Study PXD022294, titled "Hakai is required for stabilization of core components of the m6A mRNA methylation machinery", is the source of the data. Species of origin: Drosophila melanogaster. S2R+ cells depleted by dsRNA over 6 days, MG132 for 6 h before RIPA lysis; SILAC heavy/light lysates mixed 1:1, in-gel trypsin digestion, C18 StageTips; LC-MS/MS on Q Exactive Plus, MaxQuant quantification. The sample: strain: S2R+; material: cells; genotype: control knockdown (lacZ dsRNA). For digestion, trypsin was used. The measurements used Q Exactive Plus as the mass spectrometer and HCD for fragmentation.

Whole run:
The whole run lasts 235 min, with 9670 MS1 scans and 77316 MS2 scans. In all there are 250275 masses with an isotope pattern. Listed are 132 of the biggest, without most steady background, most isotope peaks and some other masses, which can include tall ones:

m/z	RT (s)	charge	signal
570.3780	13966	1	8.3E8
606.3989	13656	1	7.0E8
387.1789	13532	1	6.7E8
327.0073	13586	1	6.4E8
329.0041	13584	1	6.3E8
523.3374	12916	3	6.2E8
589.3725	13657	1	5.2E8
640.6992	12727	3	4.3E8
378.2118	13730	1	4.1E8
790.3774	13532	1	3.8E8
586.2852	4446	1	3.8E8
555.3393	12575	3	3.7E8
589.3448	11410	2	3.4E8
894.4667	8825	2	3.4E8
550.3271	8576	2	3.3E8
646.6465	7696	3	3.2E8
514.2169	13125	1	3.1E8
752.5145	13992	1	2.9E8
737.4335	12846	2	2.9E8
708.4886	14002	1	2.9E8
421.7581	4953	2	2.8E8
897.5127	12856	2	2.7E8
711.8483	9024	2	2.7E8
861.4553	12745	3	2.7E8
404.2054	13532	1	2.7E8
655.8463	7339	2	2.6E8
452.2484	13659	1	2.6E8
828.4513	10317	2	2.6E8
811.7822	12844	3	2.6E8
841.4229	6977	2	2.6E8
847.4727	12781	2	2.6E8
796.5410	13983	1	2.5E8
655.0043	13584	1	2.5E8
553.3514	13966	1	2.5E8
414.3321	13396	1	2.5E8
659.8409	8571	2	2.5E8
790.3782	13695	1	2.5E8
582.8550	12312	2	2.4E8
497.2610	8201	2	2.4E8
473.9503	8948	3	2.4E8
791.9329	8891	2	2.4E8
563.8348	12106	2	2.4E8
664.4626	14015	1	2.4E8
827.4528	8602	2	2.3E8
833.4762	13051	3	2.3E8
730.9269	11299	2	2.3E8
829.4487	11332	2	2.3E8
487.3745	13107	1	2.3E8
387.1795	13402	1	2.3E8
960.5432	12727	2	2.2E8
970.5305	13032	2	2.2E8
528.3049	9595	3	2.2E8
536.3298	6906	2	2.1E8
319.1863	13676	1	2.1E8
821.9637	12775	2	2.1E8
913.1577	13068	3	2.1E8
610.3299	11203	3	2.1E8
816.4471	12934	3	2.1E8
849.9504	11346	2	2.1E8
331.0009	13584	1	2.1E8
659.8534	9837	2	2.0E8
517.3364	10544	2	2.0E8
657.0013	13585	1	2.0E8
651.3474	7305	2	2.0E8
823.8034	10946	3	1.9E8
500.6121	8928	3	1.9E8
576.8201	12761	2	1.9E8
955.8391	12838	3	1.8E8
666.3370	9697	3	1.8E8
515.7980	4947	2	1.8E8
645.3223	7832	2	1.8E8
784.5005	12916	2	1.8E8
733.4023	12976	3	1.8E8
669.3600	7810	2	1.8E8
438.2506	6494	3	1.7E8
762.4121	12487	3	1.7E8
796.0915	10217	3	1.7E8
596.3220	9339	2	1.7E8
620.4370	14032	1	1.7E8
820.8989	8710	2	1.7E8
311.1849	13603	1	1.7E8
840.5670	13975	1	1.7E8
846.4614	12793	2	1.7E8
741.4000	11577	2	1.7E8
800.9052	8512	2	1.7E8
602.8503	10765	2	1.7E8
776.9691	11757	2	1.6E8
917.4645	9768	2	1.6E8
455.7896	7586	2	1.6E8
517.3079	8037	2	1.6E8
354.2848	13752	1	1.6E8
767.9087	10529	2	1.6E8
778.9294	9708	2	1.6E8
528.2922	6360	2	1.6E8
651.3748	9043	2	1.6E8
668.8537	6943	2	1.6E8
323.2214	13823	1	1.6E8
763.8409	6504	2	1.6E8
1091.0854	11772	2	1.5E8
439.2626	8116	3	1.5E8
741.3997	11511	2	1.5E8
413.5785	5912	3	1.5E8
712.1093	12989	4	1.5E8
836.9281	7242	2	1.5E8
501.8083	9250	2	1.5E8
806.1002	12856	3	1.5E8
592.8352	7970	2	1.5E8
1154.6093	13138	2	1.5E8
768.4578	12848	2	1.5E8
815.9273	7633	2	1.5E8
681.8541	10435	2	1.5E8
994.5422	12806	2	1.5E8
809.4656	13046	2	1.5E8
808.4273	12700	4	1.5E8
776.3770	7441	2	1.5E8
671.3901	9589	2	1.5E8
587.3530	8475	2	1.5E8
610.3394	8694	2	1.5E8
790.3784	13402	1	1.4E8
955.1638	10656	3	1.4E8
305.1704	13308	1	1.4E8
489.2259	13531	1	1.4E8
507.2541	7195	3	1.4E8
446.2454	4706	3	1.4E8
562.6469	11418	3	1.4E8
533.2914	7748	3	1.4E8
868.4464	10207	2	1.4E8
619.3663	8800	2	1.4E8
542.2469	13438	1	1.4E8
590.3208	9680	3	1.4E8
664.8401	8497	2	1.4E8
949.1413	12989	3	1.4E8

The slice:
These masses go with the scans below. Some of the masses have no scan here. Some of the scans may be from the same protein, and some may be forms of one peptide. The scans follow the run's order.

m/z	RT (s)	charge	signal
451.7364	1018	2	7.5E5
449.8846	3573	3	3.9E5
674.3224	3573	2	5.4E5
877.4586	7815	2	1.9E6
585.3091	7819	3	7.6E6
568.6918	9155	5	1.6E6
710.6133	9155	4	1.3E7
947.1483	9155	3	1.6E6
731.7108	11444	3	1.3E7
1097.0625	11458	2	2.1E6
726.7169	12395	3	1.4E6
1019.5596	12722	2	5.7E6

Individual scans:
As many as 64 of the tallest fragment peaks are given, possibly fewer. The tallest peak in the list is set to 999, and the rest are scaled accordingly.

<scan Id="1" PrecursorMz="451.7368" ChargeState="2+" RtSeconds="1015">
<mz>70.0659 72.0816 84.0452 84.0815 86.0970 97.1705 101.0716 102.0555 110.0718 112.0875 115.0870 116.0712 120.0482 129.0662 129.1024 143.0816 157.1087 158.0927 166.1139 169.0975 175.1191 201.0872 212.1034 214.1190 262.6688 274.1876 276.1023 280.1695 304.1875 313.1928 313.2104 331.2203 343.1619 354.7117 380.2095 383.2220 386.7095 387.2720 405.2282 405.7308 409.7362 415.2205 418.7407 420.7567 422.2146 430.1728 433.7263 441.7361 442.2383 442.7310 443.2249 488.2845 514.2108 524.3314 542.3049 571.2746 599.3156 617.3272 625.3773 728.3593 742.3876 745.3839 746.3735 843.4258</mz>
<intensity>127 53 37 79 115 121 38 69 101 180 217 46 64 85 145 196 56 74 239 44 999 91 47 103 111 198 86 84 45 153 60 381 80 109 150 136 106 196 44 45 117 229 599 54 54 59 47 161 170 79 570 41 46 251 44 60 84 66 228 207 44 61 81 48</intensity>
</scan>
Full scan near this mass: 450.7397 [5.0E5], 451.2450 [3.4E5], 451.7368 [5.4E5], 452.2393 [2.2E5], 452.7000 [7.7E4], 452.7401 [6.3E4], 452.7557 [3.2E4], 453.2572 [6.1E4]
Suggested sequence: REEALER
Estimated probability: 0.90
From: Karst, isoform E (kst, A8JNJ6)
Peak assignments: Imm-E-H2O = 84.05; Imm-L/I = 86.10; Imm-E = 102.06; Imm-R-NH3 = 112.09; y1-H2O = 157.11; y1-NH3 = 158.09; y1 = 175.12; parent-H2O++ = 442.73; parent-NH3++ = 443.22; y4 = 488.28; b5 = 599.32; y5 = 617.33; b6 = 728.36; y6 = 746.37

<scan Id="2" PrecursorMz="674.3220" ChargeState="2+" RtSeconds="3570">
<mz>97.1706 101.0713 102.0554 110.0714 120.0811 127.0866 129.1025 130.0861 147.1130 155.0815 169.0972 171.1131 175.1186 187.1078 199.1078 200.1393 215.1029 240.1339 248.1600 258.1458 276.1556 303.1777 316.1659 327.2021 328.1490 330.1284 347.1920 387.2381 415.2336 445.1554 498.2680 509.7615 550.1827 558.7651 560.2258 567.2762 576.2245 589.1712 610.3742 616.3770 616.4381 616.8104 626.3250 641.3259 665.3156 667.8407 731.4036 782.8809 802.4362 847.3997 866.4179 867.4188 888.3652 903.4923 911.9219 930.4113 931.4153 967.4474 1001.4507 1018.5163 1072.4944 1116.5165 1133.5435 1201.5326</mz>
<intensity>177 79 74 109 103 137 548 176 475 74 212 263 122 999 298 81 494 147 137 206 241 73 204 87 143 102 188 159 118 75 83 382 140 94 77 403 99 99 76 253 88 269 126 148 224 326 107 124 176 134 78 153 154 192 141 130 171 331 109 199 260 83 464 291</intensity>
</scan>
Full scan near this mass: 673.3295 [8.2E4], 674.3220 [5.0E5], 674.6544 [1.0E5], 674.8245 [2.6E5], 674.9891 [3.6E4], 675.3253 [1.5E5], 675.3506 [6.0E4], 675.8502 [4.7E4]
Suggested sequence: DVDDTADRIAEK
Estimated probability: 0.99
From: Karst, isoform E (kst, A8JNJ6)
Peak assignments: Imm-E = 102.06; y1-H2O = 129.10; y1-NH3 = 130.09; y1 = 147.11; a2 = 187.11; b2 = 215.10; y2-H2O = 258.15; y2 = 276.16; b3 = 330.13; y3 = 347.19; b4 = 445.16; y9++ = 509.76; y10-NH3++ = 558.77; y10++ = 567.28; y5 = 616.38; y11++ = 616.81; parent-H2O++ = 665.32; y6 = 731.40; y7 = 802.44; b8 = 888.37; y8 = 903.49; b9 = 1001.45; y9 = 1018.52; b10 = 1072.49; y10-NH3 = 1116.52; y10 = 1133.54; b11 = 1201.53

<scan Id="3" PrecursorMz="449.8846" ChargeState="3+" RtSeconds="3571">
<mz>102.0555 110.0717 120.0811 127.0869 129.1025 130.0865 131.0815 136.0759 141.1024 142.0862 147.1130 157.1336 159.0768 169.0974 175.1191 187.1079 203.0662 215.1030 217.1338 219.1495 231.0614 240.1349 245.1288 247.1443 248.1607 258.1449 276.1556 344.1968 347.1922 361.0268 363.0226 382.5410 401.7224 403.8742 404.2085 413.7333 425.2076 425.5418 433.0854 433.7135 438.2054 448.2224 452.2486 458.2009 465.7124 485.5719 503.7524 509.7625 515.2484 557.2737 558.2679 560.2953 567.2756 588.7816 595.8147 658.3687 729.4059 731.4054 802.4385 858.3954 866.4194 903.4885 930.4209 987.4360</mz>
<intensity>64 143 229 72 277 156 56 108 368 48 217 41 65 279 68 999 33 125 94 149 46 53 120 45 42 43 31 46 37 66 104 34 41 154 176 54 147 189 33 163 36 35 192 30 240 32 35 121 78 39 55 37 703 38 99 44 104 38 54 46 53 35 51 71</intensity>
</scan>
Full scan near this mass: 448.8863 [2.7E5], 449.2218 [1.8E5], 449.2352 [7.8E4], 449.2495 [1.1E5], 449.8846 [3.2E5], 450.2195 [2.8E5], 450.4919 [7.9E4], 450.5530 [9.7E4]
Same neutral mass as scan 2, at another charge and at about the same time. The peaks in common include scan 2's y1, y2, y3, y6, y7, y8, y9++ and y10++.
Suggested sequence: DVDDTADRIAEK
Estimated probability: 0.99
From: Karst, isoform E (kst, A8JNJ6)
Peak assignments: Imm-E = 102.06; y1-H2O = 129.10; y1-NH3 = 130.09; y1 = 147.11; a2 = 187.11; b2 = 215.10; y2-H2O = 258.14; y2 = 276.16; y3 = 347.19; y7++ = 401.72; y8++ = 452.25; y9++ = 509.76; y10-H2O++ = 558.27; y10++ = 567.28; y6 = 731.41; y7 = 802.44; y8 = 903.49

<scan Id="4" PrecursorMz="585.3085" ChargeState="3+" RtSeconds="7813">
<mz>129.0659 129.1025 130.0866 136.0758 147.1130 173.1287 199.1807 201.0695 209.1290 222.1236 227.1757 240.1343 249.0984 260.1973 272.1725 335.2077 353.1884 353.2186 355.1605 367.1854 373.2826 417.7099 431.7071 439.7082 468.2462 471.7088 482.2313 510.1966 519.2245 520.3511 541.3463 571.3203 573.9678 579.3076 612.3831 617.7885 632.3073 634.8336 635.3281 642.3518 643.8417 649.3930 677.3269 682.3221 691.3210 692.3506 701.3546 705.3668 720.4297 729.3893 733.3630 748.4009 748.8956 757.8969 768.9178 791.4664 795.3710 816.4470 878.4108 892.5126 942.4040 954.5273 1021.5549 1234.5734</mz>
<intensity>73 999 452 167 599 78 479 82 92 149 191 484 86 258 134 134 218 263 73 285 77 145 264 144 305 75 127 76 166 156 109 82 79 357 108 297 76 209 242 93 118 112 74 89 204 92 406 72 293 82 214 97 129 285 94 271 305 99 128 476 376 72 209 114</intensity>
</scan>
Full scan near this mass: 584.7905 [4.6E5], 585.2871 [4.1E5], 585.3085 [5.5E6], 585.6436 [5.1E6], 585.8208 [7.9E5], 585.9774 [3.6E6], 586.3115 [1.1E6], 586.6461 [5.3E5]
Suggested sequence: (-17.03)-QKIDQHETAAEFLIK
Estimated probability: 0.99
From: Karst, isoform E (kst, A8JNJ6)
Peak assignments: y1-H2O = 129.10; y1-NH3 = 130.09; y1 = 147.11; LI-CO internal = 199.18; b2-H2O = 222.12; LI internal = 227.18; b2 = 240.13; y2 = 260.20; b3-H2O = 335.21; b3 = 353.22; b6++ = 367.19; y3 = 373.28; b7++ = 431.71; b4 = 468.25; b8++ = 482.23; DQHE internal = 510.20; y4 = 520.35; parent-H2O+++ = 579.31; b11++ = 617.79; y11-H2O++ = 634.83; y11-NH3++ = 635.33; y11++ = 643.84; y5 = 649.39; b12-H2O++ = 682.32; b12++ = 691.32; y12-H2O++ = 692.35; y12++ = 701.35; a6 = 705.37; y6 = 720.43; b6 = 733.36; y13-H2O++ = 748.90; y13++ = 757.90; y7 = 791.47; y8 = 892.51; y9 = 1021.55; b11 = 1234.57

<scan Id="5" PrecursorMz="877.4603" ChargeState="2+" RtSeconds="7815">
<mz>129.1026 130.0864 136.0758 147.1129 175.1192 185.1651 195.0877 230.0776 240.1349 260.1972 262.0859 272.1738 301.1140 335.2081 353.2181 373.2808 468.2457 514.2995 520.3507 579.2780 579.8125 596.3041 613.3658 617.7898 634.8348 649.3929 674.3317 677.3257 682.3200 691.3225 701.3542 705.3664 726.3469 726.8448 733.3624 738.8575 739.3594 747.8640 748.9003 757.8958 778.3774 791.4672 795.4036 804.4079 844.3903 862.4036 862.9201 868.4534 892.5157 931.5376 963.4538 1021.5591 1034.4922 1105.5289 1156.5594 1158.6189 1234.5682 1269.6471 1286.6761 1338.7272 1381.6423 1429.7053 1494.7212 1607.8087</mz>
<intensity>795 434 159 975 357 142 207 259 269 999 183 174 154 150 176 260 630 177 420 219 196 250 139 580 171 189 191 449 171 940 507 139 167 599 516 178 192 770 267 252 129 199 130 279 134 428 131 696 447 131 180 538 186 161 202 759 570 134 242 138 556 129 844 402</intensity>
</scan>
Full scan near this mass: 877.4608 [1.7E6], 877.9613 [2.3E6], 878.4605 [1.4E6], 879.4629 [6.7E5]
The same neutral mass as scan 4, in a different charge state and at about the same time. The peaks in common include scan 4's y3, y4, y5, y7, y8, y9, y12++ and y13++.
Suggested sequence: (-17.03)-QKIDQHETAAEFLIK
Estimated probability: 0.99
From: Karst, isoform E (kst, A8JNJ6)
Peak assignments: y1-H2O = 129.10; y1-NH3 = 130.09; y1 = 147.11; b2 = 240.13; y2 = 260.20; b3-H2O = 335.21; b3 = 353.22; y3 = 373.28; b4 = 468.25; y4 = 520.35; b5-NH3 = 579.28; y10++ = 579.81; b5 = 596.30; b11++ = 617.79; y11-H2O++ = 634.83; y5 = 649.39; b12-H2O++ = 682.32; b12++ = 691.32; y12++ = 701.35; a6 = 705.37; b6 = 733.36; b13-H2O++ = 738.86; b13-NH3++ = 739.36; b13++ = 747.86; y13++ = 757.90; y7 = 791.47; b14-H2O++ = 795.40; b14++ = 804.41; b7-H2O = 844.39; b7 = 862.40; parent-H2O++ = 868.45; y8 = 892.52; b8 = 963.45; y9 = 1021.56; b9 = 1034.49; b10 = 1105.53; y10 = 1158.62; b11 = 1234.57; y11-NH3 = 1269.65; y11 = 1286.68; b12 = 1381.64; b13 = 1494.72; b14 = 1607.81

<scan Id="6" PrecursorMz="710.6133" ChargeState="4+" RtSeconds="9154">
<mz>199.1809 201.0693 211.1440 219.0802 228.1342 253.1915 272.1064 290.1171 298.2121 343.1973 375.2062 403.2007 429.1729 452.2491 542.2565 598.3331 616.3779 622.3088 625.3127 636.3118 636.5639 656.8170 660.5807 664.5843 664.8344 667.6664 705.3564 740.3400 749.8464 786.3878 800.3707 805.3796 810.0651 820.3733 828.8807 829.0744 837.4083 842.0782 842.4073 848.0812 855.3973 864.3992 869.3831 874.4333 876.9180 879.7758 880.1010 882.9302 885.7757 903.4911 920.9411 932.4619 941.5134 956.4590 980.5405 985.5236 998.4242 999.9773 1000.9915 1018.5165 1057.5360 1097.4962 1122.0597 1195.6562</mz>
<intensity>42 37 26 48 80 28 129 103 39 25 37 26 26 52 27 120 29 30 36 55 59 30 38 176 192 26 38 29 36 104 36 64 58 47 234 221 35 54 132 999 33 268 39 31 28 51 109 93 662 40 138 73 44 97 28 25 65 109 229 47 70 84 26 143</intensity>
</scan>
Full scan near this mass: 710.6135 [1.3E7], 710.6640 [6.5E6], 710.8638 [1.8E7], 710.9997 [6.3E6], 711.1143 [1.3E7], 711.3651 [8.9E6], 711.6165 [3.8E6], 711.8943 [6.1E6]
Against scan 2, this peptide measures about 1491.79 Da heavier. Shared peaks include scan 2's y5, y8 and y9.
Suggested sequence: ALLGGANEIHVFNRDVDDTADRIAEK
Estimated probability: 0.99
From: Karst, isoform E (kst, A8JNJ6)
Peak assignments: LGG internal = 228.13; b3 = 298.21; y8++ = 452.25; y5 = 616.38; y23++++ = 636.31; y23++++ iso1 = 636.56; y24++++ = 664.58; y24++++ iso1 = 664.83; y17+++ = 667.67; y18+++ = 705.36; y20+++ = 786.39; y21+++ = 810.07; y22+++ = 829.07; y23+++ = 848.08; y15++ = 882.93; y24+++ = 885.78; y8 = 903.49; y16++ = 932.46; y17++ = 1000.99; y9 = 1018.52; y18++ = 1057.54; y19++ = 1122.06

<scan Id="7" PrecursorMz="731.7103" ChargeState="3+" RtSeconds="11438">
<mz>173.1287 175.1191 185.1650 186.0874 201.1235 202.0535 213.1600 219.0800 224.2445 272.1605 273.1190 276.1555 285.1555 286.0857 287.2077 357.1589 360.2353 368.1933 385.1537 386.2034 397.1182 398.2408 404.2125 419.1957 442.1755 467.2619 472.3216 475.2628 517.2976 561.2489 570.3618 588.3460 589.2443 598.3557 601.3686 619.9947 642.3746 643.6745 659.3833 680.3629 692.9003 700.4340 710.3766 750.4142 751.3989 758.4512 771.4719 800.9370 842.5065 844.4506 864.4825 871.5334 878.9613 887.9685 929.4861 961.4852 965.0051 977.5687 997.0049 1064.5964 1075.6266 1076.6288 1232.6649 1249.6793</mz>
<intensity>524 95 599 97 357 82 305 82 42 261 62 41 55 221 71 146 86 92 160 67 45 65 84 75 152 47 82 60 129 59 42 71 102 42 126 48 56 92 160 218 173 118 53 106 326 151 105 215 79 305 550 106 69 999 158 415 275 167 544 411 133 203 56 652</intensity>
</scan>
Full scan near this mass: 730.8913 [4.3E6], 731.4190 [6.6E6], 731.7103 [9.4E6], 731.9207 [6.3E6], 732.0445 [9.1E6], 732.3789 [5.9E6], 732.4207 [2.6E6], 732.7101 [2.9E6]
Suggested sequence: SLAM(+15.99)SSTDTGRDLAAVEALIR
Estimated probability: 0.99
From: Karst, isoform E (kst, A8JNJ6)
Peak assignments: a2 = 173.13; y1 = 175.12; b2 = 201.12; AM(+15.99) internal = 219.08; b3 = 272.16; b4 = 419.20; y4 = 472.32; y5 = 601.37; y12++ = 642.37; y13++ = 692.90; y6 = 700.43; parent-CH4SO+++ = 710.38; y14++ = 750.41; y7 = 771.47; y15++ = 800.94; y8 = 842.51; y16++ = 844.45; y17-H2O++ = 878.96; y17++ = 887.97; y18-CH4SO++ = 929.49; y18++ = 961.49; y19-CH4SO++ = 965.01; y19++ = 997.00

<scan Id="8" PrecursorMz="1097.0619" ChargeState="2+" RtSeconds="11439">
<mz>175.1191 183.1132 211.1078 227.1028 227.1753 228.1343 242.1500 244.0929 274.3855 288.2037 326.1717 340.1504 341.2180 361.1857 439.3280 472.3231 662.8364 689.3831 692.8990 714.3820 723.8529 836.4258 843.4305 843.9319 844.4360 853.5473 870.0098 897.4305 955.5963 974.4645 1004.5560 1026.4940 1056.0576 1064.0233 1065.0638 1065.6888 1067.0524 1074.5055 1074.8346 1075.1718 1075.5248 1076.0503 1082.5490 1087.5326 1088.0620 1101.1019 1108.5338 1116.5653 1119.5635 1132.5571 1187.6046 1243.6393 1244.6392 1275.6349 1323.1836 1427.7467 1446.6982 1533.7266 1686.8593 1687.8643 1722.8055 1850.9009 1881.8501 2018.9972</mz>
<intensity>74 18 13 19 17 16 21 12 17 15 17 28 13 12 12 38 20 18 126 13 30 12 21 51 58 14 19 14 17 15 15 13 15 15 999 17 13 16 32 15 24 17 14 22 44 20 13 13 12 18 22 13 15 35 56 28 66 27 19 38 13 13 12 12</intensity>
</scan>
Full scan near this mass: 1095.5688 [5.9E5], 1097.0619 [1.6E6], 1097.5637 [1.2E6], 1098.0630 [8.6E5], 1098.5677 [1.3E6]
The same neutral mass as scan 7, in a different charge state and at about the same time. Recurring here: scan 7's y1, y4, y13++ and y16++.
Suggested sequence: SLAM(+15.99)SSTDTGRDLAAVEALIR
Estimated probability: 0.90
From: Karst, isoform E (kst, A8JNJ6)
Peak assignments: y1 = 175.12; b2-H2O = 183.11; y2 = 288.20; y4 = 472.32; y13++ = 692.90; y16++ = 844.44; y9 = 955.60; parent-CH4SO++ = 1065.06; parent-H2O++ = 1088.06; y16 = 1687.86; b20 = 2019.00

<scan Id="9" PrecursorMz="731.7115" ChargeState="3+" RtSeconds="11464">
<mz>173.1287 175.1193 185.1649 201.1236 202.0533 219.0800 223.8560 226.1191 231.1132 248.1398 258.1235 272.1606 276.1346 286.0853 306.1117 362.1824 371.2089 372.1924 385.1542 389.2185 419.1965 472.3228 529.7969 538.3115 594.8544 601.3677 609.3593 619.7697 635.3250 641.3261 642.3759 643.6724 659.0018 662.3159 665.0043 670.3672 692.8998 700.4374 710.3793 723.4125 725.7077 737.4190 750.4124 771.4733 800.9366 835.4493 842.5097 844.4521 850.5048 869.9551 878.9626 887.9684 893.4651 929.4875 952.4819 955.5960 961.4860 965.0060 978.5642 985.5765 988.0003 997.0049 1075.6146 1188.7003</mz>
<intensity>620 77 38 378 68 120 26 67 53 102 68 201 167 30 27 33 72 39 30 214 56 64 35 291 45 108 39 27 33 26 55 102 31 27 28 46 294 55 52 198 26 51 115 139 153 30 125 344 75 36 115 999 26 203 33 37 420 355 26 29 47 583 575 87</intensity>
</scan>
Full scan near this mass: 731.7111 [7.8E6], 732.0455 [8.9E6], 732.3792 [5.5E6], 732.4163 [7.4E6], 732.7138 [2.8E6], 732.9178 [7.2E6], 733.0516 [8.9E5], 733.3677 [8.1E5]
The same neutral mass as scan 8, in a different charge state and at about the same time. The peaks in common include that scan's y1, y4, y9, y13++ and y16++.
Suggested sequence: SLAM(+15.99)SSTDTGRDLAAVEALIR
Estimated probability: 0.99
From: Karst, isoform E (kst, A8JNJ6)
Peak assignments: a2 = 173.13; y1 = 175.12; b2 = 201.12; AM(+15.99) internal = 219.08; b3 = 272.16; AM(+15.99)S internal = 306.11; b4 = 419.20; y4 = 472.32; y5 = 601.37; b12++ = 619.77; y18+++ = 641.33; y12++ = 642.38; y19+++ = 665.00; y13++ = 692.90; y6 = 700.44; parent-CH4SO+++ = 710.38; parent-H2O+++ = 725.71; y14++ = 750.41; y7 = 771.47; y15++ = 800.94; y16-H2O++ = 835.45; y8 = 842.51; y16++ = 844.45; y17-H2O++ = 878.96; y17++ = 887.97; y18-CH4SO++ = 929.49; y18-H2O++ = 952.48; y9 = 955.60; y18++ = 961.49; y19-CH4SO++ = 965.01; y19-H2O++ = 988.00; y19++ = 997.00

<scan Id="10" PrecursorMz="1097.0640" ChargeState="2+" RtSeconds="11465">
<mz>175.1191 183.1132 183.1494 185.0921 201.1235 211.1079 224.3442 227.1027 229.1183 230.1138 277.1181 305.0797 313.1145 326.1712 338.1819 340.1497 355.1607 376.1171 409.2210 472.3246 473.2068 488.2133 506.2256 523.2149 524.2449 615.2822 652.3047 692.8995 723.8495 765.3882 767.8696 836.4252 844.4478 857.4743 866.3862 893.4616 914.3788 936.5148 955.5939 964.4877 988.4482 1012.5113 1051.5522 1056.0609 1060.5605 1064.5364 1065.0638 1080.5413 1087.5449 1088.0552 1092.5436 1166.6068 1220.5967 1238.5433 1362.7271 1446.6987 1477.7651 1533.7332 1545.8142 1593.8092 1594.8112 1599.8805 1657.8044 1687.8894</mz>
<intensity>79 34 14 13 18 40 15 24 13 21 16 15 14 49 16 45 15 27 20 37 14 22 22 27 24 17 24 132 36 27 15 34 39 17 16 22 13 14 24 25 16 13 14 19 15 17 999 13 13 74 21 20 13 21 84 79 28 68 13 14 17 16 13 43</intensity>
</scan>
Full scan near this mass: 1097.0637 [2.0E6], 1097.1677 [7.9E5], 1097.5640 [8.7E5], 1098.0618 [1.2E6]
Same neutral mass as scan 9, in a different charge state and at about the same time. The peaks in common include scan 9's b2, y1, y4, y9, y13++ and y16++.
Suggested sequence: SLAM(+15.99)SSTDTGRDLAAVEALIR
Estimated probability: 0.90
From: Karst, isoform E (kst, A8JNJ6)
Peak assignments: y1 = 175.12; b2-H2O = 183.11; b2 = 201.12; y4 = 472.32; b5-H2O = 488.21; b5 = 506.23; y13++ = 692.90; y16++ = 844.45; y9 = 955.59; parent-CH4SO++ = 1065.06; parent-H2O++ = 1088.06; b12 = 1238.54; b17-CH4SO = 1657.80; y16 = 1687.89

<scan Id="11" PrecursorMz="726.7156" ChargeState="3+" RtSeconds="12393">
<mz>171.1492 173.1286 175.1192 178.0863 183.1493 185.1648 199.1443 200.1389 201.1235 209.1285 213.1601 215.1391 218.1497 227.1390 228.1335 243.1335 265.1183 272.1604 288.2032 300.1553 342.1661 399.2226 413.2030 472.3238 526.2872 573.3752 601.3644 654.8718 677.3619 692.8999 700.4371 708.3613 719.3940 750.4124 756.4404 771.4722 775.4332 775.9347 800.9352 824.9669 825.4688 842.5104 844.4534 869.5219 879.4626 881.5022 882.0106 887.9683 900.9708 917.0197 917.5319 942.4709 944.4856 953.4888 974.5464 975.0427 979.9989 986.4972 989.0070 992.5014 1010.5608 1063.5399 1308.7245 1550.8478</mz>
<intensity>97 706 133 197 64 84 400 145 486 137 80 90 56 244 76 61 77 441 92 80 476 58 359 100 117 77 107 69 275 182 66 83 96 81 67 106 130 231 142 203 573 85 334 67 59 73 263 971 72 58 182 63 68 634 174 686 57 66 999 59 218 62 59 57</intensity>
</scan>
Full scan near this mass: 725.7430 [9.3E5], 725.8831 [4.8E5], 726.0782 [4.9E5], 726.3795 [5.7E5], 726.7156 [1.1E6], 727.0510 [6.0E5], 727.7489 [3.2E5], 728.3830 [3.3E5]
Suggested sequence: SLAMSSTDTGRDLAAVEALIR isolated at M+1
Estimated probability: 0.99
From: Karst, isoform E (kst, A8JNJ6)
Peak assignments: a2 = 173.13; y1 = 175.12; b2 = 201.12; b3 = 272.16; y2 = 288.20; DLA internal = 300.16; y4 = 472.32; y5 = 601.36; y13++ = 692.90; y6 = 700.44; y14++ = 750.41; y7 = 771.47; y15++ = 800.94; y8 = 842.51; y16++ = 844.45; y17-NH3++ = 879.46; y17++ = 887.97; y18-H2O++ = 944.49; y18++ = 953.49; y19-H2O++ = 980.00; y19++ = 989.01

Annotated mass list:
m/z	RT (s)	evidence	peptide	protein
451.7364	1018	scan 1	REEALER	kst
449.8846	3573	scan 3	DVDDTADRIAEK	kst
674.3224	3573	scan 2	DVDDTADRIAEK	kst
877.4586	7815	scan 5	(-17.03)-QKIDQHETAAEFLIK	kst
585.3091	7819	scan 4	(-17.03)-QKIDQHETAAEFLIK	kst
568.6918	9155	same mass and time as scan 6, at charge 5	ALLGGANEIHVFNRDVDDTADRIAEK	kst
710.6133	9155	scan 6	ALLGGANEIHVFNRDVDDTADRIAEK	kst
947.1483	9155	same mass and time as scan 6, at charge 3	ALLGGANEIHVFNRDVDDTADRIAEK	kst
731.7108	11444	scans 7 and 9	SLAM(+15.99)SSTDTGRDLAAVEALIR	kst
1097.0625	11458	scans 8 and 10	SLAM(+15.99)SSTDTGRDLAAVEALIR	kst
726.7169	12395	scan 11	SLAMSSTDTGRDLAAVEALIR isolated at M+1	kst
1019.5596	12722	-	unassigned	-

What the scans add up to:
- Scans 1, 2, 3, 4, 5, 6, 7, 8, 9, 10 and 11: 5 peptides of Karst, isoform E (kst, A8JNJ6). These scans cover residues 2505-2558 and 2565-2579 of its 4337 residues.